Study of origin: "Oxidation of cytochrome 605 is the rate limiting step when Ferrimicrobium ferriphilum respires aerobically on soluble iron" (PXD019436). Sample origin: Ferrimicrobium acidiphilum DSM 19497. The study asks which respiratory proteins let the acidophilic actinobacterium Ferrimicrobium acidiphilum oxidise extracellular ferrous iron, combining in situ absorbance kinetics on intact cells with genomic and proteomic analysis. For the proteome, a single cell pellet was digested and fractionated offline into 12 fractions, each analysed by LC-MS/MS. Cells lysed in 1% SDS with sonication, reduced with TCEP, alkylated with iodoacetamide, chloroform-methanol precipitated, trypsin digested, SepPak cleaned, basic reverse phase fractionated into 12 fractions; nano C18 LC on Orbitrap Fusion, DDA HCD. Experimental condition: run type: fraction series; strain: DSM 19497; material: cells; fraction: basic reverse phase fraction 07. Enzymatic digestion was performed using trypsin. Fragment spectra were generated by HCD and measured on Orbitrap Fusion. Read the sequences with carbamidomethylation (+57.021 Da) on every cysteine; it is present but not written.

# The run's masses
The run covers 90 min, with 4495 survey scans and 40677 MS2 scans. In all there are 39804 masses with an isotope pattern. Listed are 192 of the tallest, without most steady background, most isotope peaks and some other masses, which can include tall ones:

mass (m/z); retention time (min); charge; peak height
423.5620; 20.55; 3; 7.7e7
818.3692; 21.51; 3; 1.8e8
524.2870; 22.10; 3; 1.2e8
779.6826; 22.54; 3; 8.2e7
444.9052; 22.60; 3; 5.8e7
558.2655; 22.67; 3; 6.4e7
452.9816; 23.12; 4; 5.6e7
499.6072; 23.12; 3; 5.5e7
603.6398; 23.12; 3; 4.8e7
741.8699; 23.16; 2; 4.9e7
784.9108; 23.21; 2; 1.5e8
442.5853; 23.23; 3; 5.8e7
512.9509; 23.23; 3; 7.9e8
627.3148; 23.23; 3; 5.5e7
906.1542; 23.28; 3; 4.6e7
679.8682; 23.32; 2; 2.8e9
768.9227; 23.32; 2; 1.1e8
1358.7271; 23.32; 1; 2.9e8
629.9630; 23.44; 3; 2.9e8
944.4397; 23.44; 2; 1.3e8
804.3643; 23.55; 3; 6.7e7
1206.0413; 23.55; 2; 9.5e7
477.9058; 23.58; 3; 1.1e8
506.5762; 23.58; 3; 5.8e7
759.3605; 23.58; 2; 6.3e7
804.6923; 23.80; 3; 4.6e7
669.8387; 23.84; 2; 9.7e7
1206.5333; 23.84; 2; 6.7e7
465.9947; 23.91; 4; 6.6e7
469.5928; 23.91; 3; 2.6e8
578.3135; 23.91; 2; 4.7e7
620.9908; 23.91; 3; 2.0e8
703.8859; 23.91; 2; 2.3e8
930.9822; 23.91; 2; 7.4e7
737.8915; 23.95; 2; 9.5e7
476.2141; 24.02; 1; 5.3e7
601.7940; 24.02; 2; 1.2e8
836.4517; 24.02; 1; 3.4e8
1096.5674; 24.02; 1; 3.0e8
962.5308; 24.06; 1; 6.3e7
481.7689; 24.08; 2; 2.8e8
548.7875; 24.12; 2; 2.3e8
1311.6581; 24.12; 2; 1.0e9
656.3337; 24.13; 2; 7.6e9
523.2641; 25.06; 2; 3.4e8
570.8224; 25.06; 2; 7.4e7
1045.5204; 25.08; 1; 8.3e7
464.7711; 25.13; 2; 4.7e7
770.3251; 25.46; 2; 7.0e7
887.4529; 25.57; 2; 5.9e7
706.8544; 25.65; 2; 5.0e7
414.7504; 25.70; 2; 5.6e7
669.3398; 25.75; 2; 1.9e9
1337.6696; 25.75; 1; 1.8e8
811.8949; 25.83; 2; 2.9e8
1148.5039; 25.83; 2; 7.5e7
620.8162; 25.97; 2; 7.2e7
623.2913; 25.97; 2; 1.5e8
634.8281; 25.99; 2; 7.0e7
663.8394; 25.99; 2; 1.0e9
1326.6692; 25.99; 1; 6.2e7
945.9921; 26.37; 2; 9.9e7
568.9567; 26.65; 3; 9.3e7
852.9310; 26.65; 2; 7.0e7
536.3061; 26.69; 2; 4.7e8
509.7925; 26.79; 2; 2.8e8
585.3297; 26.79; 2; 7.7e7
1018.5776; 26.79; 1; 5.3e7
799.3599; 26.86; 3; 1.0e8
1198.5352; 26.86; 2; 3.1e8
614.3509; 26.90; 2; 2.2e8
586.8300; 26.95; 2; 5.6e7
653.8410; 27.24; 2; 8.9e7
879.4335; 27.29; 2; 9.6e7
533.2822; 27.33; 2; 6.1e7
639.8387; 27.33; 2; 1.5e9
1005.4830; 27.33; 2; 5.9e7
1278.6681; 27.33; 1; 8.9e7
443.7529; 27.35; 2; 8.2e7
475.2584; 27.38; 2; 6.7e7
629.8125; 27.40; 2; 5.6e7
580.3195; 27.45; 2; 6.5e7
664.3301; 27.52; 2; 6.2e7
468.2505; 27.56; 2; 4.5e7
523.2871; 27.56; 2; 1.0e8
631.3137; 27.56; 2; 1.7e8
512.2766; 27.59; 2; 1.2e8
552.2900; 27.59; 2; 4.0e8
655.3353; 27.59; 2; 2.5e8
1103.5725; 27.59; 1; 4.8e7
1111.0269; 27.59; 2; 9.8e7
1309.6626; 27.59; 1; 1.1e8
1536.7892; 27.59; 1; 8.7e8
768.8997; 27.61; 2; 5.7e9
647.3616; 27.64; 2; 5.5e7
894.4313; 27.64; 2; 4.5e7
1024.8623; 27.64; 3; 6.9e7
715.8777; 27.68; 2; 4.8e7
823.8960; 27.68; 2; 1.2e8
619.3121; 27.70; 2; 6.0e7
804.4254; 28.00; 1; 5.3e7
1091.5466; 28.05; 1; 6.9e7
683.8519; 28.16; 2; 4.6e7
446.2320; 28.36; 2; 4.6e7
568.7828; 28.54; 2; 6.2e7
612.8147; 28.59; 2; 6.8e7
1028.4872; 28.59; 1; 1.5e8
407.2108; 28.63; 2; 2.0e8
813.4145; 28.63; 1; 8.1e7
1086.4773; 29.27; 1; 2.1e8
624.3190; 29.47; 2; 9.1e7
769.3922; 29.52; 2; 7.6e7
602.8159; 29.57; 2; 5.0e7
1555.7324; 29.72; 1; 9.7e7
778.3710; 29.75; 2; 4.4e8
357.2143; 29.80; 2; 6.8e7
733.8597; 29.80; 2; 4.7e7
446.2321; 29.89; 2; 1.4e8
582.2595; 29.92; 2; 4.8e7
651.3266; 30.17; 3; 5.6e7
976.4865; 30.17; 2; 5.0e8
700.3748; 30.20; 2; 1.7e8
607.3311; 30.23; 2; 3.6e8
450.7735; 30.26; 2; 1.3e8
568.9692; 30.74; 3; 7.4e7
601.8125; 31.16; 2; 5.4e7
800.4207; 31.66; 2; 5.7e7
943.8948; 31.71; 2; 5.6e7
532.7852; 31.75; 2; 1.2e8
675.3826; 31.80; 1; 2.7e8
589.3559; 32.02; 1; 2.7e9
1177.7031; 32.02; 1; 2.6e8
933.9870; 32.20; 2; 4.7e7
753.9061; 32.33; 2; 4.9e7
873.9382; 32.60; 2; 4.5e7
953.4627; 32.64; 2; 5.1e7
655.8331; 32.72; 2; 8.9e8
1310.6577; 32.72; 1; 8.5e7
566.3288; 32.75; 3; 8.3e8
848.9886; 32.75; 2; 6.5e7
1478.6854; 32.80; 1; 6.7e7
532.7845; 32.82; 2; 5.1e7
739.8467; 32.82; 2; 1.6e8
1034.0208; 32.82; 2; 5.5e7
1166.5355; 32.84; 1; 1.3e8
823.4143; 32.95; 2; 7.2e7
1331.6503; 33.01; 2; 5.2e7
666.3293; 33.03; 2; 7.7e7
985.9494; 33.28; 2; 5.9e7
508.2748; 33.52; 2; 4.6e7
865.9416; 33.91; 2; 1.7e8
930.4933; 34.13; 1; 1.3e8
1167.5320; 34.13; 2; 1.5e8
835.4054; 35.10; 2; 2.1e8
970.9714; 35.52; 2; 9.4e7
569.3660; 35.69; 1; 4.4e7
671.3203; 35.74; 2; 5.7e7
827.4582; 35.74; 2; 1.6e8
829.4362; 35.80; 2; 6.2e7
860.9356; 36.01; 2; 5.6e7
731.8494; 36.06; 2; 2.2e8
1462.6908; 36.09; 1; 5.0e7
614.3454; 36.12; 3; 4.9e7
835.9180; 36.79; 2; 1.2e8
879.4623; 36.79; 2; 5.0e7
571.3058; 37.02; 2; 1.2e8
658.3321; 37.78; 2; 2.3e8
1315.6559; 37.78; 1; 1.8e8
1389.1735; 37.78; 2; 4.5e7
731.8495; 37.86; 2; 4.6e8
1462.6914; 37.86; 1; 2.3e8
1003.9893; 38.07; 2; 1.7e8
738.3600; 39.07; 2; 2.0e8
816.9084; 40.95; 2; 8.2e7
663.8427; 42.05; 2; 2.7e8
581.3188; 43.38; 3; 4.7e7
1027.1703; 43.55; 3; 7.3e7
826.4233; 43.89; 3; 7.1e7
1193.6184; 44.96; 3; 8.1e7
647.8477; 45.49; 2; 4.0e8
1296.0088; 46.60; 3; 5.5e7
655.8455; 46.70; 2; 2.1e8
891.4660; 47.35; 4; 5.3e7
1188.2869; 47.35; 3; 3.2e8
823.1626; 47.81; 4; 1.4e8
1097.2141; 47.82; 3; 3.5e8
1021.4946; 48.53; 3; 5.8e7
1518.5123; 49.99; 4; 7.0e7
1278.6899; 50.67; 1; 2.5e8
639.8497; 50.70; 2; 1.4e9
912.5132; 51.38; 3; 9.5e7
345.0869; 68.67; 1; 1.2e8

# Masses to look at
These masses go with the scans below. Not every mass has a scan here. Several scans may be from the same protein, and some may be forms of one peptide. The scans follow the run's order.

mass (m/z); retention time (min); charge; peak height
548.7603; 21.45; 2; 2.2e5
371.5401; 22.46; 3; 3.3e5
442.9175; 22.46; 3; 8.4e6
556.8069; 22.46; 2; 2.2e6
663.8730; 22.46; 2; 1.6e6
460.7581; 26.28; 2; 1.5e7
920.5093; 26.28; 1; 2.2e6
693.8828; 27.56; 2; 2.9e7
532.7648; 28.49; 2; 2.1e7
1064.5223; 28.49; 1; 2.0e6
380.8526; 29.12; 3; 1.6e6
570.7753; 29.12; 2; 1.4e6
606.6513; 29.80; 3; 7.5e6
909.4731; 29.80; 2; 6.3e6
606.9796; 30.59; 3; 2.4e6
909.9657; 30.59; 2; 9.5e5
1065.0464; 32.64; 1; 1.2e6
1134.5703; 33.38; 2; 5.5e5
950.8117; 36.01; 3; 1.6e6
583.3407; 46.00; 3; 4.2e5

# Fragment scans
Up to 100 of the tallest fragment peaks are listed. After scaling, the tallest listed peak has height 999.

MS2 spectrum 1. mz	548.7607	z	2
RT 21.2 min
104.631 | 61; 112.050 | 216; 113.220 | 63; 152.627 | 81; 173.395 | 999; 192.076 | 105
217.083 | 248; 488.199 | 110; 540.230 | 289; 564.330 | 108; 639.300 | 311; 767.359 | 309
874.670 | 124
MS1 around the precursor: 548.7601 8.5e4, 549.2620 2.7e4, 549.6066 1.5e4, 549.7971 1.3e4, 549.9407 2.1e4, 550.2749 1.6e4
ID: SELQVAM[+15.9949]M[+15.9949]R (0.99)
Protein: Succinate dehydrogenase flavoprotein subunit (sdhA, A0A0D8FVX5)
Peak labels:
b2 217.083
y4 540.230
y5 639.300
y6 767.359

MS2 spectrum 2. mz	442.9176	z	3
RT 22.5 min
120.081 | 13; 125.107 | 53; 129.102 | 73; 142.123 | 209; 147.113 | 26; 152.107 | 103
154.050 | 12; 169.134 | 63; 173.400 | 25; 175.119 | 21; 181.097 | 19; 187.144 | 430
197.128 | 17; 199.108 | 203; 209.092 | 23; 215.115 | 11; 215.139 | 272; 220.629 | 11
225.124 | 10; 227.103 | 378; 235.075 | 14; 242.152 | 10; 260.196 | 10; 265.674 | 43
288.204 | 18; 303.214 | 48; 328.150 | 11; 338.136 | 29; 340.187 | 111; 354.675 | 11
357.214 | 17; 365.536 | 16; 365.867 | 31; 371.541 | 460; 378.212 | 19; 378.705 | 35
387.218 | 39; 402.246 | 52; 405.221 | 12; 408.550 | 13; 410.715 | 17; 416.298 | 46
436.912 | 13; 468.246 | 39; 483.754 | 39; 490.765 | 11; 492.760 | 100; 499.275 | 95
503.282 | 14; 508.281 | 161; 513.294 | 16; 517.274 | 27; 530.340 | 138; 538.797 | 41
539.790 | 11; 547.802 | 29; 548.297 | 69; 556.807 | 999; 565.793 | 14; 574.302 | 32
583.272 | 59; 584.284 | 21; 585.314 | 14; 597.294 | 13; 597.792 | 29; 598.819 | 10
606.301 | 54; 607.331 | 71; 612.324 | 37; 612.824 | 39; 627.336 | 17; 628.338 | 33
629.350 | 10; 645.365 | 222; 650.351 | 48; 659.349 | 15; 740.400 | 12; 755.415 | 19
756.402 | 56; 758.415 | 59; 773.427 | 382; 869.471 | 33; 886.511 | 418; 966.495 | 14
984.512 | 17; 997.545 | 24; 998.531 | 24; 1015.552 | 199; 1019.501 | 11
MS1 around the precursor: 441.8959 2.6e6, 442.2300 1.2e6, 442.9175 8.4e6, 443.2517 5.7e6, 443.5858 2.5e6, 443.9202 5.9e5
ID: LTPEIQDNIRK (0.99)
Protein: L-glyceraldehyde 3-phosphate reductase (gpr1, A0A0D8FWV0)
Peak labels:
y1-H2O 129.102
y1 147.113
int(TP-H2O) 181.097
a2 187.144
b2-H2O 197.128
int(TP) 199.108
int(PE-H2O) 209.092
b2 215.139
int(PE) 227.103
int(IQ) 242.152
y4 2+ 265.674
y2 303.214
int(TPE) 328.150
int(PEI) 340.187
y9 3+ 371.541
y6-H2O 2+ 378.212
y6-NH3 2+ 378.705
y6 2+ 387.218
y10 3+ 405.221
y3 416.298
prec-H2O 3+ 436.912
int(PEIQ) 468.246
y8-H2O 2+ 499.275
y8 2+ 508.281
y4 530.340
y9-H2O 2+ 547.802
y9-NH3 2+ 548.297
y9 2+ 556.807
int(PEIQD) 583.272
y10-NH3 2+ 598.819
y10 2+ 607.331
y5-NH3 628.338
y5 645.365
y6-H2O 755.415
y6-NH3 756.402
y6 773.427
y7 886.511
y8-H2O 997.545
y8-NH3 998.531
y8 1015.552

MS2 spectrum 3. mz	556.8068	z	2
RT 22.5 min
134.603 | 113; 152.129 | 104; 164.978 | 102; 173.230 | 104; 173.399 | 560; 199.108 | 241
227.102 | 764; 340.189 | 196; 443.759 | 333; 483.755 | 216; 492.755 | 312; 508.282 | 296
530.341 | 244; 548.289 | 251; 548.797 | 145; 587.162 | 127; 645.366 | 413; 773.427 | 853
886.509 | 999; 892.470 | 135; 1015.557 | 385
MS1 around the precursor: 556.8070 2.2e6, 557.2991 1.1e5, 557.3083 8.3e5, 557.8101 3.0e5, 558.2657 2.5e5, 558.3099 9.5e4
Against scan 2, this peptide measures about 214.13 Da lighter. The two peak together, so the shorter may have broken off the longer in the ion source. Recurring here: that scan's y4, y5, y6, y7, y8 and y8 2+.
ID: PEIQDNIRK (0.99)
Protein: L-glyceraldehyde 3-phosphate reductase (gpr1, A0A0D8FWV0)
Peak labels:
a2 199.108
b2 227.102
b3 340.189
y7 2+ 443.759
b8 2+ 483.755
y8 2+ 508.282
y4 530.341
prec-NH3 2+ 548.289
y5 645.366
y6 773.427
y7 886.509
y8 1015.557

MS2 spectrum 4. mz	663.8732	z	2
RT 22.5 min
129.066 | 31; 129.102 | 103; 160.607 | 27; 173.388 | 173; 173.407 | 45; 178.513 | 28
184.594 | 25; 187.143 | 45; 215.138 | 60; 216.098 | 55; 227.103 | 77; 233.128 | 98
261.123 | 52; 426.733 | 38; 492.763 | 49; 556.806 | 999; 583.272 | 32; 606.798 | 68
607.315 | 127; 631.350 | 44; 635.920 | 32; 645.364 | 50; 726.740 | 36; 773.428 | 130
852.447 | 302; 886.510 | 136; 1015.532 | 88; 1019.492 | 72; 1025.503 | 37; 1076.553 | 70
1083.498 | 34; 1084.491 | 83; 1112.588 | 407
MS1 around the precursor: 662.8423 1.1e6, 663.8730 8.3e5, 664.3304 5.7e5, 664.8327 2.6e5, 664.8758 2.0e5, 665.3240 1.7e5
The same neutral mass as scan 2, in a different charge state and at about the same time. Shared peaks include that scan's b2, y5, y6, y7 and y9 2+.
ID: LTPEIQDNIRK (0.90)
Protein: L-glyceraldehyde 3-phosphate reductase (gpr1, A0A0D8FWV0)
Peak labels:
y1-H2O 129.102
a2 187.143
b2 215.138
int(PE) 227.103
y9 2+ 556.806
int(PEIQD) 583.272
y5 645.364
y6 773.428
y7 886.510

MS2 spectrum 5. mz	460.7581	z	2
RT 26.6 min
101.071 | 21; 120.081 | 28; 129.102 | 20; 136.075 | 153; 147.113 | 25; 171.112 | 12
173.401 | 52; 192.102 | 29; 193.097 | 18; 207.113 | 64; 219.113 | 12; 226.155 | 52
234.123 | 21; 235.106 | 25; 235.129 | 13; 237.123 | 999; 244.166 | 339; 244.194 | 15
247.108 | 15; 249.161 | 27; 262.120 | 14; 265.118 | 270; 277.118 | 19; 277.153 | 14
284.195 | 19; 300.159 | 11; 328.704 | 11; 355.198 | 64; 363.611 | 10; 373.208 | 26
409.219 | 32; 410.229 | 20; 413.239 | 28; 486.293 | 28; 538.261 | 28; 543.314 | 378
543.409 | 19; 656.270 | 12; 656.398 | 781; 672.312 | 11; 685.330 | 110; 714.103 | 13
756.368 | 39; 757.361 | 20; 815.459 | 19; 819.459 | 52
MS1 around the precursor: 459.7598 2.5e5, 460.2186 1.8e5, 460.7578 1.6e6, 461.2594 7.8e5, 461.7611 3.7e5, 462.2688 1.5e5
ID: TYLGLEPK (0.99)
Protein: Succinate dehydrogenase flavoprotein subunit (sdhA, A0A0D8FVX5)
Peak labels:
y1-H2O 129.102
Imm-Y 136.075
y1 147.113
int(LG) 171.112
y2-H2O 226.155
a2 237.123
y2 244.166
b2-H2O 247.108
int(YL-CO) 249.161
b2 265.118
int(YL) 277.153
int(LGL) 284.195
y6 2+ 328.704
y3-H2O 355.198
y3 373.208
int(LGLE) 413.239
y4 486.293
y5 543.314
y6 656.398
y7 819.459

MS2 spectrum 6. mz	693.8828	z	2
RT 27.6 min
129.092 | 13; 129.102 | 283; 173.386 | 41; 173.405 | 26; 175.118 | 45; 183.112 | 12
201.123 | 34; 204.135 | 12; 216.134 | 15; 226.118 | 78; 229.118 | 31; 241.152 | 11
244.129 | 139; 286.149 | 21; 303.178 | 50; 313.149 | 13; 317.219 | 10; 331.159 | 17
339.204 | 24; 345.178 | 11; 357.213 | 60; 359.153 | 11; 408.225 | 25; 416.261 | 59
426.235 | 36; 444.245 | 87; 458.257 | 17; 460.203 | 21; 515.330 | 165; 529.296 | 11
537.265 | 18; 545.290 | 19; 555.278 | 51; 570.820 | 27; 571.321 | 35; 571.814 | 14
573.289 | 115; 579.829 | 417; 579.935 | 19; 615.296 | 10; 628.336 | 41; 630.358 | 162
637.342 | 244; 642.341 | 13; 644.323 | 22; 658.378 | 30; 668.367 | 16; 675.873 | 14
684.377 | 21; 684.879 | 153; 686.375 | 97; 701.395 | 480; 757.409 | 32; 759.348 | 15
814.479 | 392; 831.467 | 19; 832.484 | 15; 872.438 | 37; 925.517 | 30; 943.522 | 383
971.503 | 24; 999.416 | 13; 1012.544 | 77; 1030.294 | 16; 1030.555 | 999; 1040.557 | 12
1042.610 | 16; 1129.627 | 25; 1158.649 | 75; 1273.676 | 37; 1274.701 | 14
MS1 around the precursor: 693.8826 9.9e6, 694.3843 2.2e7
ID: IDKSEIADVIQR (0.99)
Protein: ATP synthase subunit alpha (atpA, A0A0D8FX63)
Peak labels:
y1 175.118
a2 201.123
int(KS) 216.134
b2 229.118
int(DK) 244.129
y2-NH3 286.149
y2 303.178
int(DKS-H2O) 313.149
int(DKS) 331.159
b3-H2O 339.204
int(KSE) 345.178
b3 357.213
y3 416.261
b4-H2O 426.235
b4 444.245
int(DKSE) 460.203
y4 515.330
a5 545.290
b5-H2O 555.278
y10-H2O 2+ 570.820
y10-H2O 2+ iso1 571.321
b5 573.289
y10 2+ 579.829
y11-H2O 2+ 628.336
y5 630.358
y11 2+ 637.342
a6 658.378
b6-H2O 668.367
prec-H2O 2+ 684.879
b6 686.375
y6 701.395
b7 757.409
y7 814.479
b8 872.438
y8-H2O 925.517
y8 943.522
b9 971.503
y9-H2O 1012.544
y9 1030.555
y10 1158.649
y11 1273.676

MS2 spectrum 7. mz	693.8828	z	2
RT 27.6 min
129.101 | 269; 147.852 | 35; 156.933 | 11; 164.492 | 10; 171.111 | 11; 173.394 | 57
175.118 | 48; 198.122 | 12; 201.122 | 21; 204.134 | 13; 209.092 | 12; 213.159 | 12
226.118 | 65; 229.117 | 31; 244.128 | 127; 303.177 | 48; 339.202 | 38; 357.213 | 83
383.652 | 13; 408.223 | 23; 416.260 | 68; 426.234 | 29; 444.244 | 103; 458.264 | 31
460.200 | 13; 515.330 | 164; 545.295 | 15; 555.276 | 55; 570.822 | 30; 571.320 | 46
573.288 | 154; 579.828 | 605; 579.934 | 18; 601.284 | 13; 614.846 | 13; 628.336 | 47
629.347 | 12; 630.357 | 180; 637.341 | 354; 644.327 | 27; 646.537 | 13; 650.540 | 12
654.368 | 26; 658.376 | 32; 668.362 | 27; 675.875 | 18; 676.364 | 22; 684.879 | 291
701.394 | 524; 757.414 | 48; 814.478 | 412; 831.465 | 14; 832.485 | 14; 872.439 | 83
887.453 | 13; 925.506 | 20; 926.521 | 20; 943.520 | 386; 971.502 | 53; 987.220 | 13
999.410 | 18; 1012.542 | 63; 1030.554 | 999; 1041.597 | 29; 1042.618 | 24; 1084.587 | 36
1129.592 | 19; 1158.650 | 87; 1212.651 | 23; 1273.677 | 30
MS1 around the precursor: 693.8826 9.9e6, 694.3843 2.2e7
Same precursor as scan 6 and at about the same time. The peaks in common include scan 6's y6, y7, y8, y9, y10, y10 2+, y11 and y11 2+.
ID: IDKSEIADVIQR (0.99)
Protein: ATP synthase subunit alpha (atpA, A0A0D8FX63)
Peak labels:
y1 175.118
a2 201.122
int(VI) 213.159
b2 229.117
int(DK) 244.128
y2 303.177
b3-H2O 339.202
b3 357.213
y3 416.260
b4-H2O 426.234
b4 444.244
int(KSEI) 458.264
int(DKSE) 460.200
y4 515.330
a5 545.295
b5-H2O 555.276
y10-H2O 2+ 570.822
y10-NH3 2+ 571.320
b5 573.288
y10 2+ 579.828
y11-H2O 2+ 628.336
y5 630.357
y11 2+ 637.341
b6-H2O 668.362
prec-H2O 2+ 684.879
y6 701.394
b7 757.414
y7 814.478
b8 872.439
y8-H2O 925.506
y8 943.520
b9 971.502
y9-H2O 1012.542
y9 1030.554
b10 1084.587
y10 1158.650
b11 1212.651
y11 1273.677

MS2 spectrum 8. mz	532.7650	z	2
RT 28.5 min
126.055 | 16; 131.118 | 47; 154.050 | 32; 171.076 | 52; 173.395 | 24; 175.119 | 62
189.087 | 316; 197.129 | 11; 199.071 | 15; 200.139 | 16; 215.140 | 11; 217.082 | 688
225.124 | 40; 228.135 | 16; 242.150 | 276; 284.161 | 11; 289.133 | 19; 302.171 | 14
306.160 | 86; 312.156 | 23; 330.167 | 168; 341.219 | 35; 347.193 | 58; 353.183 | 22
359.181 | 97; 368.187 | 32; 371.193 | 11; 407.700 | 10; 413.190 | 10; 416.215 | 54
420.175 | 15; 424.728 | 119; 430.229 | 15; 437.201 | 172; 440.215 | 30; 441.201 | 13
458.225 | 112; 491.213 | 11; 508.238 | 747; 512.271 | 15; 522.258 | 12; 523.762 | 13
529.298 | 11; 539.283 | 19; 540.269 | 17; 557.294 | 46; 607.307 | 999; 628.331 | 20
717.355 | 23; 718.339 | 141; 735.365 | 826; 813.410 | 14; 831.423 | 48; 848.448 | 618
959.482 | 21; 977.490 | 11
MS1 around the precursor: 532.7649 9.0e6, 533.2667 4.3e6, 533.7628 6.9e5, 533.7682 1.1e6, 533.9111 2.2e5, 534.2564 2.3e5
Compared with scan 1, the neutral mass is about 31.99 Da lighter. The peaks in common include that scan's b2. Moved by the same mass: that scan's y4 to 508.238, y5 to 607.307, y6 to 735.365.
ID: SELQVAMMR (0.99)
Protein: Succinate dehydrogenase flavoprotein subunit (sdhA, A0A0D8FVX5)
Peak labels:
y1 175.119
a2 189.087
b2-H2O 199.071
int(QV-CO) 200.139
b2 217.082
int(QV) 228.135
int(LQ) 242.150
y2-NH3 289.133
a3 302.171
y2 306.160
b3-H2O 312.156
b3 330.167
int(LQV) 341.219
int(ELQ-H2O) 353.183
y6 2+ 368.187
int(ELQ) 371.193
y7-NH3 2+ 416.215
y3-NH3 420.175
y7 2+ 424.728
a4 430.229
y3 437.201
b4-H2O 440.215
b4-NH3 441.201
b4 458.225
y4-NH3 491.213
y4 508.238
prec-H2O 2+ 523.762
a5 529.298
b5-H2O 539.283
b5-NH3 540.269
b5 557.294
y5 607.307
b6 628.331
y6-NH3 718.339
y6 735.365
y7-NH3 831.423
y7 848.448
y8-H2O 959.482
y8 977.490

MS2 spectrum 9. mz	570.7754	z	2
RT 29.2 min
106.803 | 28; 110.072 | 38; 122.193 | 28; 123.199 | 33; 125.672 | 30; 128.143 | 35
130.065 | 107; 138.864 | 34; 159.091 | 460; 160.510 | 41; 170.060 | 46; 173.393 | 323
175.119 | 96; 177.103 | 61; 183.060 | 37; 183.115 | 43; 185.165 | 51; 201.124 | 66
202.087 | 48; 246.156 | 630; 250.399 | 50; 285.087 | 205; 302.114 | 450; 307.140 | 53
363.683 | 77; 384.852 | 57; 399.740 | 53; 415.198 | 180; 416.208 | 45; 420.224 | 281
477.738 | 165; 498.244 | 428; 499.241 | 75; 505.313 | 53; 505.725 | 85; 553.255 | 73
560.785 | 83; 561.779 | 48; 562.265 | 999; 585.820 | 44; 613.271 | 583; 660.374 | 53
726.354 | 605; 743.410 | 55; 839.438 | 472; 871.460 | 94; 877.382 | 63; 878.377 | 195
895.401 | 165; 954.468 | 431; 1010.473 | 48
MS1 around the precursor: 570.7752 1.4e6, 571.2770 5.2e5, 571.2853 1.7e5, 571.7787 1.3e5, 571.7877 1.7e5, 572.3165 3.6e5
ID: WDLLDHDAR (0.99)
Protein: GTPase Der (der, A0A0D8FRW3)
Peak labels:
Imm-H 110.072
Imm-W 159.091
y1 175.119
y2 246.156
b2 302.114
y5 2+ 307.140
y6 2+ 363.683
b3 415.198
y7 2+ 420.224
y8 2+ 477.738
y4 498.244
prec-NH3 2+ 562.265
y5 613.271
y6 726.354
y7 839.438
b7-H2O 877.382
b7 895.401
y8 954.468

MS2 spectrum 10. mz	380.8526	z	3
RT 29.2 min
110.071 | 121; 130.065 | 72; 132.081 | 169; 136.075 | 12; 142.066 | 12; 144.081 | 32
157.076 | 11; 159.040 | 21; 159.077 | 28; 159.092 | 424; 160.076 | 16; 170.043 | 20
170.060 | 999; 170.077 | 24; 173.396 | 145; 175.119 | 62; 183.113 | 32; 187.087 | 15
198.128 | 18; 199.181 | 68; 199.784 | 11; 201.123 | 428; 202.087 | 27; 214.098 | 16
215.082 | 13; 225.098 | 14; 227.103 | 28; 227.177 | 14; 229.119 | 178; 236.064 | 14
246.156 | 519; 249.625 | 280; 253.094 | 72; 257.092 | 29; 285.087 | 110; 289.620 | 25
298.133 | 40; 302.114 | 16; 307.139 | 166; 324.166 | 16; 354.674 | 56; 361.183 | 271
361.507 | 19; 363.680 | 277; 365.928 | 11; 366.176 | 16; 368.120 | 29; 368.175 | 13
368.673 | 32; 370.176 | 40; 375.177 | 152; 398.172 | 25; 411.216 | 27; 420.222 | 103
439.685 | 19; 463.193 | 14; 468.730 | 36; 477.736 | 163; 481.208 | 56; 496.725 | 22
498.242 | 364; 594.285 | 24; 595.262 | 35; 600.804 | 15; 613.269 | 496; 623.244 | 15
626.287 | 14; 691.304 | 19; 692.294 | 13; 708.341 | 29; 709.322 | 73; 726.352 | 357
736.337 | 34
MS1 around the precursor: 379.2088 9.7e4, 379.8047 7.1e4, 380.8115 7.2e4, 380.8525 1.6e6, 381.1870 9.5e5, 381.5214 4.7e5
Same neutral mass as scan 9, at another charge and at about the same time. The peaks in common include that scan's y2, y4, y5, y5 2+, y6, y6 2+, y7 2+ and y8 2+.
ID: WDLLDHDAR (0.99)
Protein: GTPase Der (der, A0A0D8FRW3)
Peak labels:
Imm-H 110.071
Imm-W 159.092
y1 175.119
int(LL-CO) 199.181
int(DL-CO) 201.123
int(DH-CO) 225.098
int(LL) 227.177
int(DL) 229.119
y2 246.156
y4 2+ 249.625
int(DH) 253.094
y5-H2O 2+ 298.133
b2 302.114
y5 2+ 307.139
y6-H2O 2+ 354.674
y3 361.183
y6 2+ 363.680
int(LDH) 366.176
int(DHD) 368.120
prec-NH3 3+ 375.177
y7-H2O 2+ 411.216
y7 2+ 420.222
y8-H2O 2+ 468.730
y8 2+ 477.736
y4 498.242
y5-H2O 595.262
y5 613.269
y6-H2O 708.341
y6-NH3 709.322
y6 726.352

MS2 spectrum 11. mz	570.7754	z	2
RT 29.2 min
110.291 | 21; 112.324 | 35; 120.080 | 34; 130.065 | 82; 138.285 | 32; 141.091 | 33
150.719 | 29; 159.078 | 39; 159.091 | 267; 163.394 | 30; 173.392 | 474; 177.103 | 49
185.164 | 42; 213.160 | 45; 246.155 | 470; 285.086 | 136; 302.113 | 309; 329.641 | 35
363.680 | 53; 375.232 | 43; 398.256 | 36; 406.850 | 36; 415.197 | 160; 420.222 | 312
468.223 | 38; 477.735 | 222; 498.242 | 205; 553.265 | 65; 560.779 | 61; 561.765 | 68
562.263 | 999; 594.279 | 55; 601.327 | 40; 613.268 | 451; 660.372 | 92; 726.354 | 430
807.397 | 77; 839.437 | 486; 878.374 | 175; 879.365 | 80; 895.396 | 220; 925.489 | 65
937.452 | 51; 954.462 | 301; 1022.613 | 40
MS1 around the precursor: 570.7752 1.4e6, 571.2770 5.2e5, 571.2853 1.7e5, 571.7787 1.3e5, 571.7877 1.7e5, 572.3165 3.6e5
Same precursor as scan 9 and at about the same time. Shared peaks include scan 9's y4, y5, y6, y6 2+, y7, y7 2+, y8 and y8 2+.
ID: WDLLDHDAR (0.99)
Protein: GTPase Der (der, A0A0D8FRW3)
Peak labels:
Imm-W 159.091
y2 246.155
b2 302.113
y6 2+ 363.680
b3 415.197
y7 2+ 420.222
y8 2+ 477.735
y4 498.242
prec-H2O 2+ 561.765
prec-NH3 2+ 562.263
y5 613.268
y6 726.354
y7 839.437
b7 895.396
y8 954.462

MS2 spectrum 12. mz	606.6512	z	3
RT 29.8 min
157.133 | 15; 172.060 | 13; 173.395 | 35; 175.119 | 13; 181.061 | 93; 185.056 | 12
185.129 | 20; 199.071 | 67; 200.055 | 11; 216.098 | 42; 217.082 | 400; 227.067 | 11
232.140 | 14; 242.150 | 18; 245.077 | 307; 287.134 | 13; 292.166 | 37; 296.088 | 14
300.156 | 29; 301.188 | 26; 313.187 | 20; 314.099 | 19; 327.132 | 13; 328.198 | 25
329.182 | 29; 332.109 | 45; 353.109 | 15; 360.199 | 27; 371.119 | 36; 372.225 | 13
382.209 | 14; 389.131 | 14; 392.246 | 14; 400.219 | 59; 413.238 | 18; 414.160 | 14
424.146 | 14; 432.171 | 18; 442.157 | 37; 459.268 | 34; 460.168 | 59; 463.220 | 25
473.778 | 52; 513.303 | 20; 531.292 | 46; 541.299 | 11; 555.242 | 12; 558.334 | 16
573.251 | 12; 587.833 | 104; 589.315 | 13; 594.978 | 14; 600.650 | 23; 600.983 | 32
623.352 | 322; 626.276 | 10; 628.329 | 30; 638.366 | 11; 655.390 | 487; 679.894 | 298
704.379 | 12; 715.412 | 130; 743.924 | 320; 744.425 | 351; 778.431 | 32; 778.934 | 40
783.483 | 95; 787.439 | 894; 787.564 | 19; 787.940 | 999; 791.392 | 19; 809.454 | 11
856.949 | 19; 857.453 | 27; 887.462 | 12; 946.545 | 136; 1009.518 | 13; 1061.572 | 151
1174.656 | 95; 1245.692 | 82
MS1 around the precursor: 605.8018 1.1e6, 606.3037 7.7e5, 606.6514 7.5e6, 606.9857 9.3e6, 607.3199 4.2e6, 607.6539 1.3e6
ID: DESGAIALDYKPVVQGR (0.99)
Protein: Succinate dehydrogenase flavoprotein subunit (sdhA, A0A0D8FVX5)
Peak labels:
int(AI-CO) 157.133
y1 175.119
int(AI) 185.129
int(SGA) 216.098
a2 217.082
b2-H2O 227.067
y2 232.140
int(GAI) 242.150
b2 245.077
int(YK) 292.166
int(ALD) 300.156
int(GAIA) 313.187
b3-H2O 314.099
y6 2+ 328.198
int(SGAI) 329.182
b3 332.109
y3 360.199
b4-H2O 371.119
b4 389.131
y7 2+ 392.246
int(IALD) 413.238
a5 432.171
b5-H2O 442.157
y4 459.268
b5 460.168
int(ALDY) 463.220
y8 2+ 473.778
y9 2+ 531.292
b6-H2O 555.242
y5 558.334
b6 573.251
y10 2+ 587.833
prec-H2O 3+ 600.650
prec-H2O 3+ iso1 600.983
y11 2+ 623.352
b7-H2O 626.276
y6-NH3 638.366
y6 655.390
y12 2+ 679.894
y13 2+ 715.412
y14 2+ 743.924
y14 2+ iso1 744.425
y15-H2O 2+ 778.431
y15-H2O 2+ iso1 778.934
y7 783.483
y15 2+ 787.439
y15 2+ iso1 787.940
y8 946.545
y9 1061.572
y10 1174.656
y11 1245.692

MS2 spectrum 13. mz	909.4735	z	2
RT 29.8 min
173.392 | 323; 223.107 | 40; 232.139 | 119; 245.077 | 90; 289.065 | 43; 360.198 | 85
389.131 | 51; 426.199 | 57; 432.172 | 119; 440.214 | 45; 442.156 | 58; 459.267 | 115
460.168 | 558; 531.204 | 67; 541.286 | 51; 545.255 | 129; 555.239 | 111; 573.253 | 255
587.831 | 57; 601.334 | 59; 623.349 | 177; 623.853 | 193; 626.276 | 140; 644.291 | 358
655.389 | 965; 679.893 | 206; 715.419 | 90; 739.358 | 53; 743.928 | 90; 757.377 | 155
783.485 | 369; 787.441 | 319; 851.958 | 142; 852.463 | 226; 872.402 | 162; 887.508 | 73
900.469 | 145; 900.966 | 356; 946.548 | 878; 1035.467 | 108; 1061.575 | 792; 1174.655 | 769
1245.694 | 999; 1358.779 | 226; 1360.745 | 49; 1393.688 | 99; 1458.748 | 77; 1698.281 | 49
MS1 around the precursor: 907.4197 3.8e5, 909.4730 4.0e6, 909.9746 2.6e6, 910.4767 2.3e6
The same neutral mass as scan 12, in a different charge state and at about the same time. Recurring here: scan 12's y10, y10 2+, y11, y11 2+, y12 2+, y13 2+, y14 2+ and y15 2+.
ID: DESGAIALDYKPVVQGR (0.99)
Protein: Succinate dehydrogenase flavoprotein subunit (sdhA, A0A0D8FVX5)
Peak labels:
y2 232.139
b2 245.077
y3 360.198
b4 389.131
a5 432.172
b5-H2O 442.156
y4 459.267
b5 460.168
a6 545.255
b6-H2O 555.239
b6 573.253
y10 2+ 587.831
y11 2+ 623.349
y11 2+ iso1 623.853
b7-H2O 626.276
b7 644.291
y6 655.389
y12 2+ 679.893
y13 2+ 715.419
b8-H2O 739.358
y14 2+ 743.928
b8 757.377
y7 783.485
y15 2+ 787.441
y16 2+ 851.958
y16 2+ iso1 852.463
b9 872.402
prec-H2O 2+ 900.469
prec-NH3 2+ 900.966
y8 946.548
b10 1035.467
y9 1061.575
y10 1174.655
y11 1245.694
y12 1358.779
b14 1458.748

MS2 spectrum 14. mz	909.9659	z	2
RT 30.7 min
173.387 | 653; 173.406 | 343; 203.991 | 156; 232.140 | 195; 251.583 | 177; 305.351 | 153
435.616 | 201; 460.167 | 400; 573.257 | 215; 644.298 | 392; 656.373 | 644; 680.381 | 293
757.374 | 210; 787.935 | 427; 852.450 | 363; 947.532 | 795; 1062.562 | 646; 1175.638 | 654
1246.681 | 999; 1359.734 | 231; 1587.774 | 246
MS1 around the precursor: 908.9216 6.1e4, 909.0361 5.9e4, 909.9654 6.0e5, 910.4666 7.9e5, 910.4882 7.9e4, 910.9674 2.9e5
Against scan 13, this peptide measures about 0.98 Da heavier. Recurring here: scan 13's b5, b6, b7, b8 and y2. Shifted by that mass: scan 13's y6 to 656.373, y8 to 947.532, y9 to 1062.562, y10 to 1175.638, y11 to 1246.681.
ID: DESGAIALDYKPVVQ[+0.9840]GR (0.95)
Protein: Succinate dehydrogenase flavoprotein subunit (sdhA, A0A0D8FVX5)
Peak labels:
y2 232.140
b5 460.167
b6 573.257
b7 644.298
y6 656.373
y12 2+ 680.381
b8 757.374
y15 2+ 787.935
y16 2+ 852.450
y8 947.532
y9 1062.562
y10 1175.638
y11 1246.681
b15 1587.774

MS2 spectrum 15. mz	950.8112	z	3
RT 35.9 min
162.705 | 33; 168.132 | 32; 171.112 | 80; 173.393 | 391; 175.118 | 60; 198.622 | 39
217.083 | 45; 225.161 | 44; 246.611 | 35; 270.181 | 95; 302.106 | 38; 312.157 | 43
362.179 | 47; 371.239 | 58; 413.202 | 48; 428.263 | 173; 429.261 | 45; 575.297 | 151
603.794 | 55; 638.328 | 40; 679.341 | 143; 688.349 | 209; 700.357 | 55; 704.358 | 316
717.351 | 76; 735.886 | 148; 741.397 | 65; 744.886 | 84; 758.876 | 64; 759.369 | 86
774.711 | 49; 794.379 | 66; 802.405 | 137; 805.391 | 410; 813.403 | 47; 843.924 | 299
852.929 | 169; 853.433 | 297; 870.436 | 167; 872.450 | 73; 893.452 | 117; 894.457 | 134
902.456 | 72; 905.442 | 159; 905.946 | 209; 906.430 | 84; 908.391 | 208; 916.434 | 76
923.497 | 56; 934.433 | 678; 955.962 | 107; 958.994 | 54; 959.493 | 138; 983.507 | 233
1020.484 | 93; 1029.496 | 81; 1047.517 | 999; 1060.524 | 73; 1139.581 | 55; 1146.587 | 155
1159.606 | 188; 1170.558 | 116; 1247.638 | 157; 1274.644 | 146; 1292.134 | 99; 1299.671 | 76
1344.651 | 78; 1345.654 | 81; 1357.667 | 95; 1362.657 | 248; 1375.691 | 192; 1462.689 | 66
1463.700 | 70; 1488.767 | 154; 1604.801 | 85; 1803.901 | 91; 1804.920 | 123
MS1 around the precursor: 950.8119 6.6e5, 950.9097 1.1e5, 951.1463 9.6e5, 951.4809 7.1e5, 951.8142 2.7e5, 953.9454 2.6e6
ID: AVVYDRPGTTVDTIDTVIETEM[+15.9949]GPVR (0.99)
Protein: GTPase Der (der, A0A0D8FRW3)
Peak labels:
b2 171.112
y1 175.118
int(DT) 217.083
b3 270.181
y3 371.239
y4 428.263
y5 575.297
b13-H2O 2+ 679.341
b13 2+ 688.349
b14-H2O 2+ 735.886
b14 2+ 744.886
b15 2+ 802.405
y7 805.391
b16-H2O 2+ 843.924
b16 2+ 852.929
b16 2+ iso1 853.433
y8-CH4SO 870.436
b17-H2O 2+ 893.452
b17 2+ 902.456
y8-H2O 916.434
y8 934.433
b18 2+ 958.994
b9 959.493
y9-H2O 1029.496
y9 1047.517
b10 1060.524
y10 1146.587
b11 1159.606
y11 1247.638
b12 1274.644
y12-H2O 1344.651
y12-NH3 1345.654
b13-H2O 1357.667
y12 1362.657
b13 1375.691
b14 1488.767
b17 1803.901

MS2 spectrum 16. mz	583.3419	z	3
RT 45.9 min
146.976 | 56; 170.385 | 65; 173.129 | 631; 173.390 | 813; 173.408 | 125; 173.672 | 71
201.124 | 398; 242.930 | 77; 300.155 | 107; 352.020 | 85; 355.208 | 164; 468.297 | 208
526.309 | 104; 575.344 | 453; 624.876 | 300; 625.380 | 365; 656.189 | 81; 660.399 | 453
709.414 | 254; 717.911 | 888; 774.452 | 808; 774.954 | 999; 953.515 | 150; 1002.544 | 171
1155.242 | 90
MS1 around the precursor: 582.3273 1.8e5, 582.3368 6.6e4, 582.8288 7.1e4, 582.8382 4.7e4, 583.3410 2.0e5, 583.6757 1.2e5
ID: SLLDAVVDLIPSPRPR (0.90)
Protein: Peptide chain release factor 3 (prfC, A0A0D8FVX0)
Peak labels:
a2 173.129
b2 201.124
int(LDA) 300.155
y6 2+ 355.208
y8 2+ 468.297
y10 2+ 575.344
y11 2+ 624.876
y11 2+ iso1 625.380
y12 2+ 660.399
y6 709.414
y13 2+ 717.911
y14 2+ 774.452
y14 2+ iso1 774.954

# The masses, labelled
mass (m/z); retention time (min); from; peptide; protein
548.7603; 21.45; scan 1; SELQVAM[+15.9949]M[+15.9949]R; sdhA
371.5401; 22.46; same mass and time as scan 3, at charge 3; PEIQDNIRK; gpr1
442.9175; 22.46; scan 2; LTPEIQDNIRK; gpr1
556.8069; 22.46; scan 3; PEIQDNIRK; gpr1
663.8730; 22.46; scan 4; LTPEIQDNIRK; gpr1
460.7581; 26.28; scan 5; TYLGLEPK; sdhA
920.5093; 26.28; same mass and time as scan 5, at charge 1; TYLGLEPK; sdhA
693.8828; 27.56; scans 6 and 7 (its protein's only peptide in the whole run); IDKSEIADVIQR; atpA (rests on one peptide)
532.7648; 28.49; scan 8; SELQVAMMR; sdhA
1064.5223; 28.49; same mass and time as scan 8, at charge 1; SELQVAMMR; sdhA
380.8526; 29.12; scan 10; WDLLDHDAR; der
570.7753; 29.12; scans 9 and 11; WDLLDHDAR; der
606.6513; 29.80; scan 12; DESGAIALDYKPVVQGR; sdhA
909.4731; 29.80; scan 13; DESGAIALDYKPVVQGR; sdhA
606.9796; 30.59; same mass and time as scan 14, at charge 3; DESGAIALDYKPVVQ[+0.9840]GR; sdhA
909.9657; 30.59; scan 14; DESGAIALDYKPVVQ[+0.9840]GR; sdhA
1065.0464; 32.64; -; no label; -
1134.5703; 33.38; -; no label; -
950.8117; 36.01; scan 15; AVVYDRPGTTVDTIDTVIETEM[+15.9949]GPVR; der
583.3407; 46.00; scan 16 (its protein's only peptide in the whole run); SLLDAVVDLIPSPRPR; prfC (rests on one peptide)

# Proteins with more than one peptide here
- Scans 1, 5, 8, 12, 13 and 14: 3 peptides of Succinate dehydrogenase flavoprotein subunit (sdhA, A0A0D8FVX5). These scans cover residues 337-344, 458-466 and 559-575 of its 583 residues.
- Scans 2, 3 and 4: 2 peptides of L-glyceraldehyde 3-phosphate reductase (gpr1, A0A0D8FWV0). These scans cover residues 306-316 of its 321 residues.
- Scans 9, 10, 11 and 15: 2 peptides of GTPase Der (der, A0A0D8FRW3). These scans cover residues 228-253 and 323-331 of its 454 residues.